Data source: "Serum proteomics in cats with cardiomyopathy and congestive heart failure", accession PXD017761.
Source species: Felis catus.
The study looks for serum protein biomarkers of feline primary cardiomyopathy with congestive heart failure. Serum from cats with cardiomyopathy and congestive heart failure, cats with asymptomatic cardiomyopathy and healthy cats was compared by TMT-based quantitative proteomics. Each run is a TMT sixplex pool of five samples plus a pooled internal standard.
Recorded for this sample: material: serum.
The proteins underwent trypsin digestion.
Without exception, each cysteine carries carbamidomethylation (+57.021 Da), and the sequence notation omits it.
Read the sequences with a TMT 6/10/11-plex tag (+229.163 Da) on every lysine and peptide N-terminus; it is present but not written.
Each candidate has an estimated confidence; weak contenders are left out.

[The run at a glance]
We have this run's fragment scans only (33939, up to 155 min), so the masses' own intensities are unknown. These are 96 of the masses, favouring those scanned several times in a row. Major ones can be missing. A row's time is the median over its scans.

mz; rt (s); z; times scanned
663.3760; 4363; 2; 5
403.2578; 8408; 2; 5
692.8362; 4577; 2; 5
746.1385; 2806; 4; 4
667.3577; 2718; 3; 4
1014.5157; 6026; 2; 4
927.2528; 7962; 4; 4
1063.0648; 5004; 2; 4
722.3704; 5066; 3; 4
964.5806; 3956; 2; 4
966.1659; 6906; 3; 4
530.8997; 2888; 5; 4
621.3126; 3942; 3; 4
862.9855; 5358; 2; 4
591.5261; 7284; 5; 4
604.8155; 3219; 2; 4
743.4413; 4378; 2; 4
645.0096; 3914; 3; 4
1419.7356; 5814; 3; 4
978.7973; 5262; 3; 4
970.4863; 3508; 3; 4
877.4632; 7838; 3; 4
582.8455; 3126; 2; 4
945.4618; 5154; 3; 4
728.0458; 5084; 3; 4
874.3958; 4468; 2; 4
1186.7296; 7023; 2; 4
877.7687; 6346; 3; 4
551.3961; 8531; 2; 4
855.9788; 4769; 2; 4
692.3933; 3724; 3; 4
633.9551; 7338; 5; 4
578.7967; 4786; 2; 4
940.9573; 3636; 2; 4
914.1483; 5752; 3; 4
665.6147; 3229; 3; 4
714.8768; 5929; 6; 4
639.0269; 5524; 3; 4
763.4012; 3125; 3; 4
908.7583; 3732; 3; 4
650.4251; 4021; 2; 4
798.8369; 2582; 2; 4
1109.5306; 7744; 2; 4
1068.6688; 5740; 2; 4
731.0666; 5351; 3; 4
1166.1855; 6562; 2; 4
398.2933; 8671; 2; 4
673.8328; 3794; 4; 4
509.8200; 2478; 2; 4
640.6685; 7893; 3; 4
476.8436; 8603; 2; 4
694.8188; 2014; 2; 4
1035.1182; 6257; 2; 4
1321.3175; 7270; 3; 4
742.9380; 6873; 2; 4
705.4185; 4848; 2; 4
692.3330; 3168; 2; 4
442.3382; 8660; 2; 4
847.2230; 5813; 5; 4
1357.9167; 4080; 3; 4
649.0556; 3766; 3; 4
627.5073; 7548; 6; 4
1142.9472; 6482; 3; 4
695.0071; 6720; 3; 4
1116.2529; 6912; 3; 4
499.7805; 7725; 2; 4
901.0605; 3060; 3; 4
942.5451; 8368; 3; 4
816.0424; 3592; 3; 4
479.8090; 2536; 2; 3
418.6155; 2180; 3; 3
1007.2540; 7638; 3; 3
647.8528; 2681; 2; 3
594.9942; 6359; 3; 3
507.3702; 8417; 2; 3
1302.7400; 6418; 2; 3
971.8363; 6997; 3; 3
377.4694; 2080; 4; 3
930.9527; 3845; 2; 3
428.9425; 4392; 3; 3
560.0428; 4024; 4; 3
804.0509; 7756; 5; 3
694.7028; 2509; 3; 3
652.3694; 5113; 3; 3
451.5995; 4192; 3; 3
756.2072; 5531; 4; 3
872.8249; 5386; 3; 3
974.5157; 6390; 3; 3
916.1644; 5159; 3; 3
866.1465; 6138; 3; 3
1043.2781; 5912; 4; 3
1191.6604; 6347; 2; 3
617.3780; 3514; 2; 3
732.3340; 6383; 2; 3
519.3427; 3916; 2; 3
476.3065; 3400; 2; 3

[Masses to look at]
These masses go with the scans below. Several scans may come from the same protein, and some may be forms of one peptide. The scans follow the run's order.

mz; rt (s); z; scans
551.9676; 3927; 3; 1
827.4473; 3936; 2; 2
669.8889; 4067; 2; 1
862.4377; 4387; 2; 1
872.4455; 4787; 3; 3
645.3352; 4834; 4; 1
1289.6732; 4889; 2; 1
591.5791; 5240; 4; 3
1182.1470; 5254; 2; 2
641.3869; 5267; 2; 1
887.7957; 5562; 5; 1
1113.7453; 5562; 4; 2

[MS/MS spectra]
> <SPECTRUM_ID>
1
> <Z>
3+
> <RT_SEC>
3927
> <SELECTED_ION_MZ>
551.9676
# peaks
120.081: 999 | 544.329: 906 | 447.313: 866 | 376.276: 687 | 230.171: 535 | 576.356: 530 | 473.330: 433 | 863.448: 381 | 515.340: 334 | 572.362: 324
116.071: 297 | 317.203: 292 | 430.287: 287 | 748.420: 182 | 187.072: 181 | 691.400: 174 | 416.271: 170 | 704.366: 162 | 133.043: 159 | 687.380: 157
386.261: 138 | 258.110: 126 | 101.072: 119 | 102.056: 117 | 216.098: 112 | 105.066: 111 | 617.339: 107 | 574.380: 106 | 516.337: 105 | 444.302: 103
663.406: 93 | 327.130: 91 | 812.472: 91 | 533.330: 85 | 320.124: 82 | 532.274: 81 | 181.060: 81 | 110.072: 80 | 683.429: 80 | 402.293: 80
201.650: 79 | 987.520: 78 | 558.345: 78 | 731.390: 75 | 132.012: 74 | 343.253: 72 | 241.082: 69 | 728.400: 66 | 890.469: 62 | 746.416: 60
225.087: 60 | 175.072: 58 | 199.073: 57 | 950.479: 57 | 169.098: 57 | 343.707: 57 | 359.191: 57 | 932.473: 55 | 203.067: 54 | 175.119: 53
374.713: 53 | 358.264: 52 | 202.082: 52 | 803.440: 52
Putative peptide: SINFGDSQEAK 0.99
From: Serpin domain-containing protein (SERPINA4, A0ABI7Y024)
Labelled peaks:
376.276 → y1+
447.313 → y2+
576.356 → y3+
317.203 → b1+
430.287 → b2+
544.329 → b3+
691.400 → b4+
748.420 → b5+
863.448 → b6+
950.479 → b7+
358.264 → y1-H2O+
558.345 → y3-H2O+
343.707 → y4-H2O++
731.390 → b5-NH3+
932.473 → b7-H2O+
402.293 → a2+
516.337 → a3+
663.406 → a4+
175.072 → internal DS-CO
203.067 → internal DS
216.098 → internal SQ
258.110 → internal QE
320.124 → internal FGD
101.072 → imm. Q
102.056 → imm. E
120.081 → imm. F
230.171 → whole tag

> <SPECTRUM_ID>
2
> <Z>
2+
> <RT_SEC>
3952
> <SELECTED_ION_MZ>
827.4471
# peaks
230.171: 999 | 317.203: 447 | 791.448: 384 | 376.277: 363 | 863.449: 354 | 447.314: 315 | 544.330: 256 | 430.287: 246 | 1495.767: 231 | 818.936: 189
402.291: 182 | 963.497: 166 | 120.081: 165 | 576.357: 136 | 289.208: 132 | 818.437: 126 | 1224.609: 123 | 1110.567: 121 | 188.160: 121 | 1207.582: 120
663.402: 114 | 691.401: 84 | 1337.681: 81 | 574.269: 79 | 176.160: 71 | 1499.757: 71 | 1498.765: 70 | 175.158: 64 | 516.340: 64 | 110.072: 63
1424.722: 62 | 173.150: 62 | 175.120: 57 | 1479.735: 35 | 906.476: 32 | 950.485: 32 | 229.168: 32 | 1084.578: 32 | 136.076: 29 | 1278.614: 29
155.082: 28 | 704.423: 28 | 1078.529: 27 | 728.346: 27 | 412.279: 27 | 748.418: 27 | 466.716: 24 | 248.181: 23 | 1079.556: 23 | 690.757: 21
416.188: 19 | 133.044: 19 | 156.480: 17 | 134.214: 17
Same neutral mass as scan 1, at another charge and at about the same time. Recurring here: scan 1's b3+, b4+, b5+, b6+, b7+, y1+, y2+ and y3+.
Putative peptide: SINFGDSQEAK 0.99
From: Serpin domain-containing protein (SERPINA4, A0ABI7Y024)
Labelled peaks:
376.277 → y1+
447.314 → y2+
576.357 → y3+
704.423 → y4+
791.448 → y5+
906.476 → y6+
963.497 → y7+
1110.567 → y8+
1224.609 → y9+
317.203 → b1+
430.287 → b2+
544.330 → b3+
691.401 → b4+
748.418 → b5+
863.449 → b6+
950.485 → b7+
1207.582 → b9+
1278.614 → b10+
412.279 → b2-H2O+
289.208 → a1+
402.291 → a2+
516.340 → a3+
663.402 → a4+
818.437 → precursor-H2O++
818.936 → precursor-NH3++
120.081 → imm. F
230.171 → whole tag

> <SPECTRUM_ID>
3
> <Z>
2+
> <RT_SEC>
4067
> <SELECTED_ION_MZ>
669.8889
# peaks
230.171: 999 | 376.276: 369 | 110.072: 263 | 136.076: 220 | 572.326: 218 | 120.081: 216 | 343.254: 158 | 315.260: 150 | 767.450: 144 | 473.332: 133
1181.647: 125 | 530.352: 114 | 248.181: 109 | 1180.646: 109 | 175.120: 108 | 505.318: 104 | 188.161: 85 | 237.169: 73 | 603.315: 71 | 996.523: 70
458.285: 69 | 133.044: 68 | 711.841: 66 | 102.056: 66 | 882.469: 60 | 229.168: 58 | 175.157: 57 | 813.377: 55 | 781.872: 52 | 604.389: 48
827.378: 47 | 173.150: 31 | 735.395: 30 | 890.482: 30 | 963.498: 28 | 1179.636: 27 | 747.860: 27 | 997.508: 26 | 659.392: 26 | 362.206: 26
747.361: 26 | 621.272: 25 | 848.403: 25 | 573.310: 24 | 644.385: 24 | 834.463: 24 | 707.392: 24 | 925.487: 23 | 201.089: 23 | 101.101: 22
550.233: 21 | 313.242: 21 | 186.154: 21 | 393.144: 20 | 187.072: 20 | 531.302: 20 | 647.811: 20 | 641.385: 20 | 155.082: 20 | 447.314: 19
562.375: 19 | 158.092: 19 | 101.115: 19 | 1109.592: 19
Putative peptide: INDYVEK 0.99
From: Serpin domain-containing protein (SERPINA4, A0ABI7Y024)
Labelled peaks:
376.276 → y1+
505.318 → y2+
604.389 → y3+
767.450 → y4+
882.469 → y5+
996.523 → y6+
343.254 → b1+
572.326 → b3+
735.395 → b4+
834.463 → b5+
963.498 → b6+
315.260 → a1+
707.392 → a4+
393.144 → internal NDY
102.056 → imm. E
136.076 → imm. Y
230.171 → whole tag

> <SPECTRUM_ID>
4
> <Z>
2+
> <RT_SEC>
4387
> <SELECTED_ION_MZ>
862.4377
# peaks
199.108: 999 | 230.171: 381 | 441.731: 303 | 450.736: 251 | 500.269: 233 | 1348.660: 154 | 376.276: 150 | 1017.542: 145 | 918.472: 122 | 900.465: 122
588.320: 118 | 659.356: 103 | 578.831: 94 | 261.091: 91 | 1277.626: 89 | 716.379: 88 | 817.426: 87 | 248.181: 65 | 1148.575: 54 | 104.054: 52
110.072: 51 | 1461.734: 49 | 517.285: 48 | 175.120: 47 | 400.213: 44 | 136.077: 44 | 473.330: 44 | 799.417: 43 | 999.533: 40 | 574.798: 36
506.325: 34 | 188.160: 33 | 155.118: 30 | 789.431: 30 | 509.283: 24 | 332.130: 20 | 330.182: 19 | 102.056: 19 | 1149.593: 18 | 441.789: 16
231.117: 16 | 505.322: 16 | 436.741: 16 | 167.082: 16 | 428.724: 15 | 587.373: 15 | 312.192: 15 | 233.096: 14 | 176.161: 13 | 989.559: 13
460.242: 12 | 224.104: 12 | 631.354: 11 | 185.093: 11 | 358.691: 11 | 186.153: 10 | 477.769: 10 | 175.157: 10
Putative peptide: GTEAAGTTVMEAIP[Oxidation]M 0.60 or GTEAAGTTVMEAIPM[Oxidation] 0.30
Positional isomers that this scan does not fully resolve.
From: Serpin domain-containing protein (SERPINA4, A0ABI7Y024)
Labelled peaks, taking the likeliest candidate:
517.285 → b3+
588.320 → b4+
659.356 → b5+
716.379 → b6+
817.426 → b7+
918.472 → b8+
1017.542 → b9+
1148.575 → b10+
1277.626 → b11+
1348.660 → b12+
1461.734 → b13+
799.417 → b7-H2O+
900.465 → b8-H2O+
999.533 → b9-H2O+
789.431 → a7+
332.130 → internal MEA
102.056 → imm. E
104.054 → imm. M
230.171 → whole tag

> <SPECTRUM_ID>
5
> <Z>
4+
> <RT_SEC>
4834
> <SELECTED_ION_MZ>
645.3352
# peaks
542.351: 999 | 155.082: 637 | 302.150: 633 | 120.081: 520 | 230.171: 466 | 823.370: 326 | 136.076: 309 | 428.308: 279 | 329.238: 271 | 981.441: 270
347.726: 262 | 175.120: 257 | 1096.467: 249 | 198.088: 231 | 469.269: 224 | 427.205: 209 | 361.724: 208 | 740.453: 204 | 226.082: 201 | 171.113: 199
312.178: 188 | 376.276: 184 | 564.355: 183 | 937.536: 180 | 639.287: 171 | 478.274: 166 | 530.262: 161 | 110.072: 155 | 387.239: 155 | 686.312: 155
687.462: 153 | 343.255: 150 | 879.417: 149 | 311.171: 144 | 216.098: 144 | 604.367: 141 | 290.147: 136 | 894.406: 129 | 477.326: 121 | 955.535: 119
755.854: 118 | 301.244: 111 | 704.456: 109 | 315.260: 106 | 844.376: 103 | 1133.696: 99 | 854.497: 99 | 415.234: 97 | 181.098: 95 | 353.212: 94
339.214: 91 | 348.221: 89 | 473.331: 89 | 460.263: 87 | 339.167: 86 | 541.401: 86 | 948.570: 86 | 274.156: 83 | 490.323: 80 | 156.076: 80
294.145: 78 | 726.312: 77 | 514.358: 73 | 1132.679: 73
Putative peptide: VVNPTNTIPGFLN[Deamidated]SAPSPDDRH 0.98
From: Serpin domain-containing protein (SERPINA4, A0ABI7Y024)
Labelled peaks:
156.076 → y1+
312.178 → y2+
427.205 → y3+
639.287 → y5+
726.312 → y6+
823.370 → y7+
894.406 → y8+
981.441 → y9+
1096.467 → y10+
755.854 → y14++
329.238 → b1+
428.308 → b2+
542.351 → b3+
740.453 → b5+
854.497 → b6+
955.535 → b7+
937.536 → b7-H2O+
301.244 → a1+
514.358 → a3+
302.150 → internal PGF
311.171 → internal VNP
415.234 → internal IPGF
530.262 → internal PGFLN[Deamidated]
110.072 → imm. H
120.081 → imm. F
230.171 → whole tag

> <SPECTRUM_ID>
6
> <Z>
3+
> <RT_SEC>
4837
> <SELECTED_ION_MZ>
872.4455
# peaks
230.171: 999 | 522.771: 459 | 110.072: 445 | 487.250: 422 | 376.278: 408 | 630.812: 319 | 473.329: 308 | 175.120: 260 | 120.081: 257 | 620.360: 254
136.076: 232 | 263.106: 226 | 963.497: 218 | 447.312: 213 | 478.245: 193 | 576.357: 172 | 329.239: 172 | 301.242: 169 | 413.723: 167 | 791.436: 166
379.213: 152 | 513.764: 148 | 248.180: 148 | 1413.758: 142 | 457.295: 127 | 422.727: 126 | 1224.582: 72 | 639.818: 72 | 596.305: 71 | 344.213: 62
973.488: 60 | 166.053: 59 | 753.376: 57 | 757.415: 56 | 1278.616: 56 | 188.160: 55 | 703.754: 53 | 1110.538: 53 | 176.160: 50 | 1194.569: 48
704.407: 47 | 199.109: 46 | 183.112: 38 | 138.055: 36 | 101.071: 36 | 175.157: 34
Relative to scan 1, this peptide measures about 961.43 Da heavier. Recurring here: that scan's y1+, y2+ and y3+. Shifted by that mass: scan 1's b1+ to 1278.616 (b9+ here).
Putative peptide: NLYHSEAFSINFGDSQEAK 0.99
From: Serpin domain-containing protein (SERPINA4, A0ABI7Y024)
Labelled peaks:
376.278 → y1+
447.312 → y2+
576.357 → y3+
704.407 → y4+
791.436 → y5+
963.497 → y7+
1224.582 → y9+
344.213 → b1+
457.295 → b2+
620.360 → b3+
757.415 → b4+
379.213 → b4++
422.727 → b5++
973.488 → b6+
487.250 → b6++
522.771 → b7++
596.305 → b8++
1278.616 → b9+
639.818 → b9++
753.376 → b11++
413.723 → b5-H2O++
478.245 → b6-H2O++
513.764 → b7-H2O++
630.812 → b9-H2O++
101.071 → imm. Q
110.072 → imm. H
120.081 → imm. F
136.076 → imm. Y
230.171 → whole tag

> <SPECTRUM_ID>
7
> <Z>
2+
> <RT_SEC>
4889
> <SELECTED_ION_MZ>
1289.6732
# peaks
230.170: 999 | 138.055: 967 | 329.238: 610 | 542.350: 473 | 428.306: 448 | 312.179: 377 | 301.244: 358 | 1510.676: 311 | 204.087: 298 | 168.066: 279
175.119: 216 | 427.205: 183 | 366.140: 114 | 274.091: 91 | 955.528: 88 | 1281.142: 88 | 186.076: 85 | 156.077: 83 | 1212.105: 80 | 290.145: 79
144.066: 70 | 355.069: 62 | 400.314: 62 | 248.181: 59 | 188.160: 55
Putative peptide: VVNPTNTIPGFLNSAPSPDDRH picked at isotope +1 0.85
From: Serpin domain-containing protein (SERPINA4, A0ABI7Y024)
Labelled peaks:
156.077 → y1+
312.179 → y2+
427.205 → y3+
329.238 → b1+
428.306 → b2+
542.350 → b3+
301.244 → a1+
400.314 → a2+
230.170 → whole tag

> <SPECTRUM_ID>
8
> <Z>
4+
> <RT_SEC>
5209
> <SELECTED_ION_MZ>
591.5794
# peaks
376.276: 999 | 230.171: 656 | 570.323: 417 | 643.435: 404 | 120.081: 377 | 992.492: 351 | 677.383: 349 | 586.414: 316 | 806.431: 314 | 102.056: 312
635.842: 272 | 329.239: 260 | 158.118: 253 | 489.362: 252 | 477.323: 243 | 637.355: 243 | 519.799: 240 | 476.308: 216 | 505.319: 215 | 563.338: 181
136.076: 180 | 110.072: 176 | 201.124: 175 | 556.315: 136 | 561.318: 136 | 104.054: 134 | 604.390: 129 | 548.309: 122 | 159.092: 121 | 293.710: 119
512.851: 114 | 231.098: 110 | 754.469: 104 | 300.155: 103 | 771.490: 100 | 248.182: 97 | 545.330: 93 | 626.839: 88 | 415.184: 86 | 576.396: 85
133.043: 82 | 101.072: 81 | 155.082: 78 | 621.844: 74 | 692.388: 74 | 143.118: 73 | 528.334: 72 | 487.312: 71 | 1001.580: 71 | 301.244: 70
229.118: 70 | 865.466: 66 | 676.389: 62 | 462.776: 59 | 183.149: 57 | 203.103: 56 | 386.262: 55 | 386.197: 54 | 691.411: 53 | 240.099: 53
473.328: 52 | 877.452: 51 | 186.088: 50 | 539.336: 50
Putative peptide: VFSNEADLSGITEQGPLK 0.99
From: Serpin domain-containing protein (SERPINA4, A0ABI7Y024)
Labelled peaks:
376.276 → y1+
489.362 → y2+
586.414 → y3+
293.710 → y3++
643.435 → y4+
771.490 → y5+
1001.580 → y7+
329.239 → b1+
476.308 → b2+
563.338 → b3+
677.383 → b4+
806.431 → b5+
877.452 → b6+
992.492 → b7+
754.469 → y5-NH3+
545.330 → b3-H2O+
301.244 → a1+
155.082 → internal GP
186.088 → internal QG
201.124 → internal LS
203.103 → internal TE-CO
229.118 → internal DL
231.098 → internal TE
300.155 → internal ADL
101.072 → imm. Q
102.056 → imm. E
120.081 → imm. F
230.171 → whole tag

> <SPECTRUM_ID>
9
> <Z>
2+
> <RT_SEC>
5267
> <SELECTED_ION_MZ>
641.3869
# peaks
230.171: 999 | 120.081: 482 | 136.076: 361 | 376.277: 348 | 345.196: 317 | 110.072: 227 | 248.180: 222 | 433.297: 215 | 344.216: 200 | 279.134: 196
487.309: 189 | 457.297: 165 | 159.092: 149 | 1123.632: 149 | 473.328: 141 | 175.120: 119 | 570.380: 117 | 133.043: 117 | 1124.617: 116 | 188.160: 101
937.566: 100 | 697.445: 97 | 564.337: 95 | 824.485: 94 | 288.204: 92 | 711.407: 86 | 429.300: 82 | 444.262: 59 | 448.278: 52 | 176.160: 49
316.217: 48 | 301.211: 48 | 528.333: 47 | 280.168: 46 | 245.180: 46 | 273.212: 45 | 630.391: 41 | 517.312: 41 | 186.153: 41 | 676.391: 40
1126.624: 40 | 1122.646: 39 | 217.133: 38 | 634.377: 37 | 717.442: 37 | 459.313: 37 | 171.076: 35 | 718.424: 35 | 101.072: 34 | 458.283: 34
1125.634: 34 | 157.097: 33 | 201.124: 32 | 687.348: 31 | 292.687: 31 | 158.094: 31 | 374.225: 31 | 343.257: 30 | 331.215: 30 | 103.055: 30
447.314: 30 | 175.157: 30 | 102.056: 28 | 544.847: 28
Putative peptide: NILFMGK picked at isotope +1 0.75 or N[Deamidated]ILFMGK 0.15
A deamidated peptide is hard to tell from a heavier isotope of the unmodified one.
From: Serpin domain-containing protein (SERPINA4, A0ABI7Y024)
Labelled peaks, taking the likeliest candidate:
376.277 → y1+
433.297 → y2+
564.337 → y3+
711.407 → y4+
824.485 → y5+
937.566 → y6+
344.216 → b1+
457.297 → b2+
570.380 → b3+
717.442 → b4+
316.217 → a1+
429.300 → a2+
120.081 → imm. F
230.171 → whole tag

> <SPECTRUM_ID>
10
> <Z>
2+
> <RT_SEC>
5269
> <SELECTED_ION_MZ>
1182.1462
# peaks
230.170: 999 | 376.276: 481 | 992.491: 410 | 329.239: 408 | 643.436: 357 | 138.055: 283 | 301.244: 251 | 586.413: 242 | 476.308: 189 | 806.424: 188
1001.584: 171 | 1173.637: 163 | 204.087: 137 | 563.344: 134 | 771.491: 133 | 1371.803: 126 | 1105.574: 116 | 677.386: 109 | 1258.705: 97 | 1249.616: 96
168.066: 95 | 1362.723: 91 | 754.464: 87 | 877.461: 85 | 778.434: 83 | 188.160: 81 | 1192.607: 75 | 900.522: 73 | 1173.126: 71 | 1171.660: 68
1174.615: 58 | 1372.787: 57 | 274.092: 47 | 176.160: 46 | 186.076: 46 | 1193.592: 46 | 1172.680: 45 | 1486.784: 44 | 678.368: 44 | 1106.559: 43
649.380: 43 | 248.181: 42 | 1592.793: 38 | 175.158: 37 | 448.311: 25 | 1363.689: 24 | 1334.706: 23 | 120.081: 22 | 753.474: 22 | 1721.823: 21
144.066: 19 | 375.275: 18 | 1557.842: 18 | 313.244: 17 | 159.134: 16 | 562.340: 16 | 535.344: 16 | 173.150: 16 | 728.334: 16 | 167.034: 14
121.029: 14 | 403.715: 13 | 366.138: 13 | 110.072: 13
Same neutral mass as scan 8, in a different charge state. Shared peaks include scan 8's b5+, b6+, b7+, y1+, y3+, y4+, y5+ and y7+.
Putative peptide: VFSNEADLSGITEQGPLK 0.99
From: Serpin domain-containing protein (SERPINA4, A0ABI7Y024)
Labelled peaks:
376.276 → y1+
586.413 → y3+
643.436 → y4+
771.491 → y5+
1001.584 → y7+
1258.705 → y10+
1371.803 → y11+
329.239 → b1+
476.308 → b2+
563.344 → b3+
677.386 → b4+
806.424 → b5+
877.461 → b6+
992.491 → b7+
1105.574 → b8+
1192.607 → b9+
1249.616 → b10+
1362.723 → b11+
1592.793 → b13+
754.464 → y5-NH3+
301.244 → a1+
448.311 → a2+
535.344 → a3+
778.434 → a5+
1173.637 → precursor-NH3++
120.081 → imm. F
230.170 → whole tag

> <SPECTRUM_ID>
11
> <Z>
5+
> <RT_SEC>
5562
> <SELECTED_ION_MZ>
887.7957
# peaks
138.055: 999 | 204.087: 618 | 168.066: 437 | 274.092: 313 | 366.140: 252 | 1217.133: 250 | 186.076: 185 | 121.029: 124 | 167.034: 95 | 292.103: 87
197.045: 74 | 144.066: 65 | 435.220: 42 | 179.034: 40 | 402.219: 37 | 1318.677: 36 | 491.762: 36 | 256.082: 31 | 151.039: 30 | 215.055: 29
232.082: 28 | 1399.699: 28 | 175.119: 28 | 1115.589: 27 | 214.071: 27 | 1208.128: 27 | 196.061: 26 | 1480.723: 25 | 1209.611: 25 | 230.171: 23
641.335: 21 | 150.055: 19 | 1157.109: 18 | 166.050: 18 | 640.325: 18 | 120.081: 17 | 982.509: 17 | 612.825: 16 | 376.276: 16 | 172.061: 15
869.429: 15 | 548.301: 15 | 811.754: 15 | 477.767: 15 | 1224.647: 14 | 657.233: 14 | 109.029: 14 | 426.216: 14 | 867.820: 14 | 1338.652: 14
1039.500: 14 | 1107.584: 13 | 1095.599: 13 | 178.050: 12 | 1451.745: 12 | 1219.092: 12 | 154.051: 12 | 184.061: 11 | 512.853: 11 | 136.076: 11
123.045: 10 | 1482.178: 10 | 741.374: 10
Putative peptide: GDTHTQILEGLGFN[Glycan:HexNAc4Hex5NeuAc2]LTER 0.90
From: Serpin domain-containing protein (SERPINA4, A0ABI7Y024)
Labelled peaks:
175.119 → y1+
402.219 → b2+
640.325 → b4+
741.374 → b5+
869.429 → b6+
435.220 → b6++
982.509 → b7+
491.762 → b7++
1095.599 → b8+
548.301 → b8++
1224.647 → b9+
612.825 → b9++
641.335 → b10++
426.216 → b6-H2O++
138.055 → HexNAc fragment
144.066 → HexNAc fragment
168.066 → HexNAc-2H2O
186.076 → HexNAc-H2O
204.087 → HexNAc
274.092 → NeuAc-H2O
292.103 → NeuAc
366.140 → HexHexNAc
657.233 → HexHexNAcNeuAc
811.754 → Y1+++
1115.589 → Y0++
1217.133 → Y1++
1318.677 → Y2++
1399.699 → Y3++
1480.723 → Y4++
120.081 → imm. F
230.171 → whole tag

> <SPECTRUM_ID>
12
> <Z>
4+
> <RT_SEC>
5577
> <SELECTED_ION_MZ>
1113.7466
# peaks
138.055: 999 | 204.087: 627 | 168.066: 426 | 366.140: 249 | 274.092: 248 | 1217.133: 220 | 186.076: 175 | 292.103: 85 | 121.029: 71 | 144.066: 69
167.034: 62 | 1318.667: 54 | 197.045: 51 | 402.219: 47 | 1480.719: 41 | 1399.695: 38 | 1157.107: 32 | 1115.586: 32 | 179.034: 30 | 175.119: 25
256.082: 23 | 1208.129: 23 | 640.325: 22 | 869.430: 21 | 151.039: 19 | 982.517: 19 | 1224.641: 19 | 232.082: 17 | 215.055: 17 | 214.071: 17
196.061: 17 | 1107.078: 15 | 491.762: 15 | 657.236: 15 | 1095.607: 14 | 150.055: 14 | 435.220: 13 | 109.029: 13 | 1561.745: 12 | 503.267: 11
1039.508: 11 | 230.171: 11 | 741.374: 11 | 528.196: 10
Putative peptide: GDTHTQILEGLGFNLTER carrying about 2222 Da of N-glycan of unsettled composition 0.90
From: Serpin domain-containing protein (SERPINA4, A0ABI7Y024)
Labelled peaks:
175.119 → y1+
402.219 → b2+
503.267 → b3+
640.325 → b4+
741.374 → b5+
869.430 → b6+
435.220 → b6++
982.517 → b7+
491.762 → b7++
1095.607 → b8+
1224.641 → b9+
138.055 → HexNAc fragment
144.066 → HexNAc fragment
168.066 → HexNAc-2H2O
186.076 → HexNAc-H2O
204.087 → HexNAc
274.092 → NeuAc-H2O
292.103 → NeuAc
366.140 → HexHexNAc
528.196 → Hex2HexNAc
657.236 → HexHexNAcNeuAc
1115.586 → Y0++
1217.133 → Y1++
1318.667 → Y2++
1399.695 → Y3++
1480.719 → Y4++
1561.745 → Y5++
230.171 → whole tag

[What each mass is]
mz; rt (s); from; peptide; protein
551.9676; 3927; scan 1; SINFGDSQEAK; SERPINA4
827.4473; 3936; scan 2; SINFGDSQEAK; SERPINA4
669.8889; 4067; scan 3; INDYVEK; SERPINA4
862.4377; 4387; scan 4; GTEAAGTTVMEAIP[Oxidation]M (site uncertain); SERPINA4
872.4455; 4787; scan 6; NLYHSEAFSINFGDSQEAK; SERPINA4
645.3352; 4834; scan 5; VVNPTNTIPGFLN[Deamidated]SAPSPDDRH; SERPINA4
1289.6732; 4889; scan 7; VVNPTNTIPGFLNSAPSPDDRH picked at isotope +1; SERPINA4
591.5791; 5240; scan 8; VFSNEADLSGITEQGPLK; SERPINA4
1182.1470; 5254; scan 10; VFSNEADLSGITEQGPLK; SERPINA4
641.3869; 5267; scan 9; NILFMGK picked at isotope +1 (uncertain); SERPINA4
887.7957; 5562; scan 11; GDTHTQILEGLGFN[Glycan:HexNAc4Hex5NeuAc2]LTER; SERPINA4
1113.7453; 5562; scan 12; GDTHTQILEGLGFNLTER, glycosylated (about 2222 Da of glycan, composition uncertain); SERPINA4

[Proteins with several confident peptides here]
- Scans 1, 2, 3, 4, 5, 6, 7, 8, 9, 10, 11 and 12: 8 peptides of Serpin domain-containing protein (SERPINA4, A0ABI7Y024). These scans cover residues 161-178, 227-245, 248-254, 402-419, 435-449 and 472-500 of its 500 residues.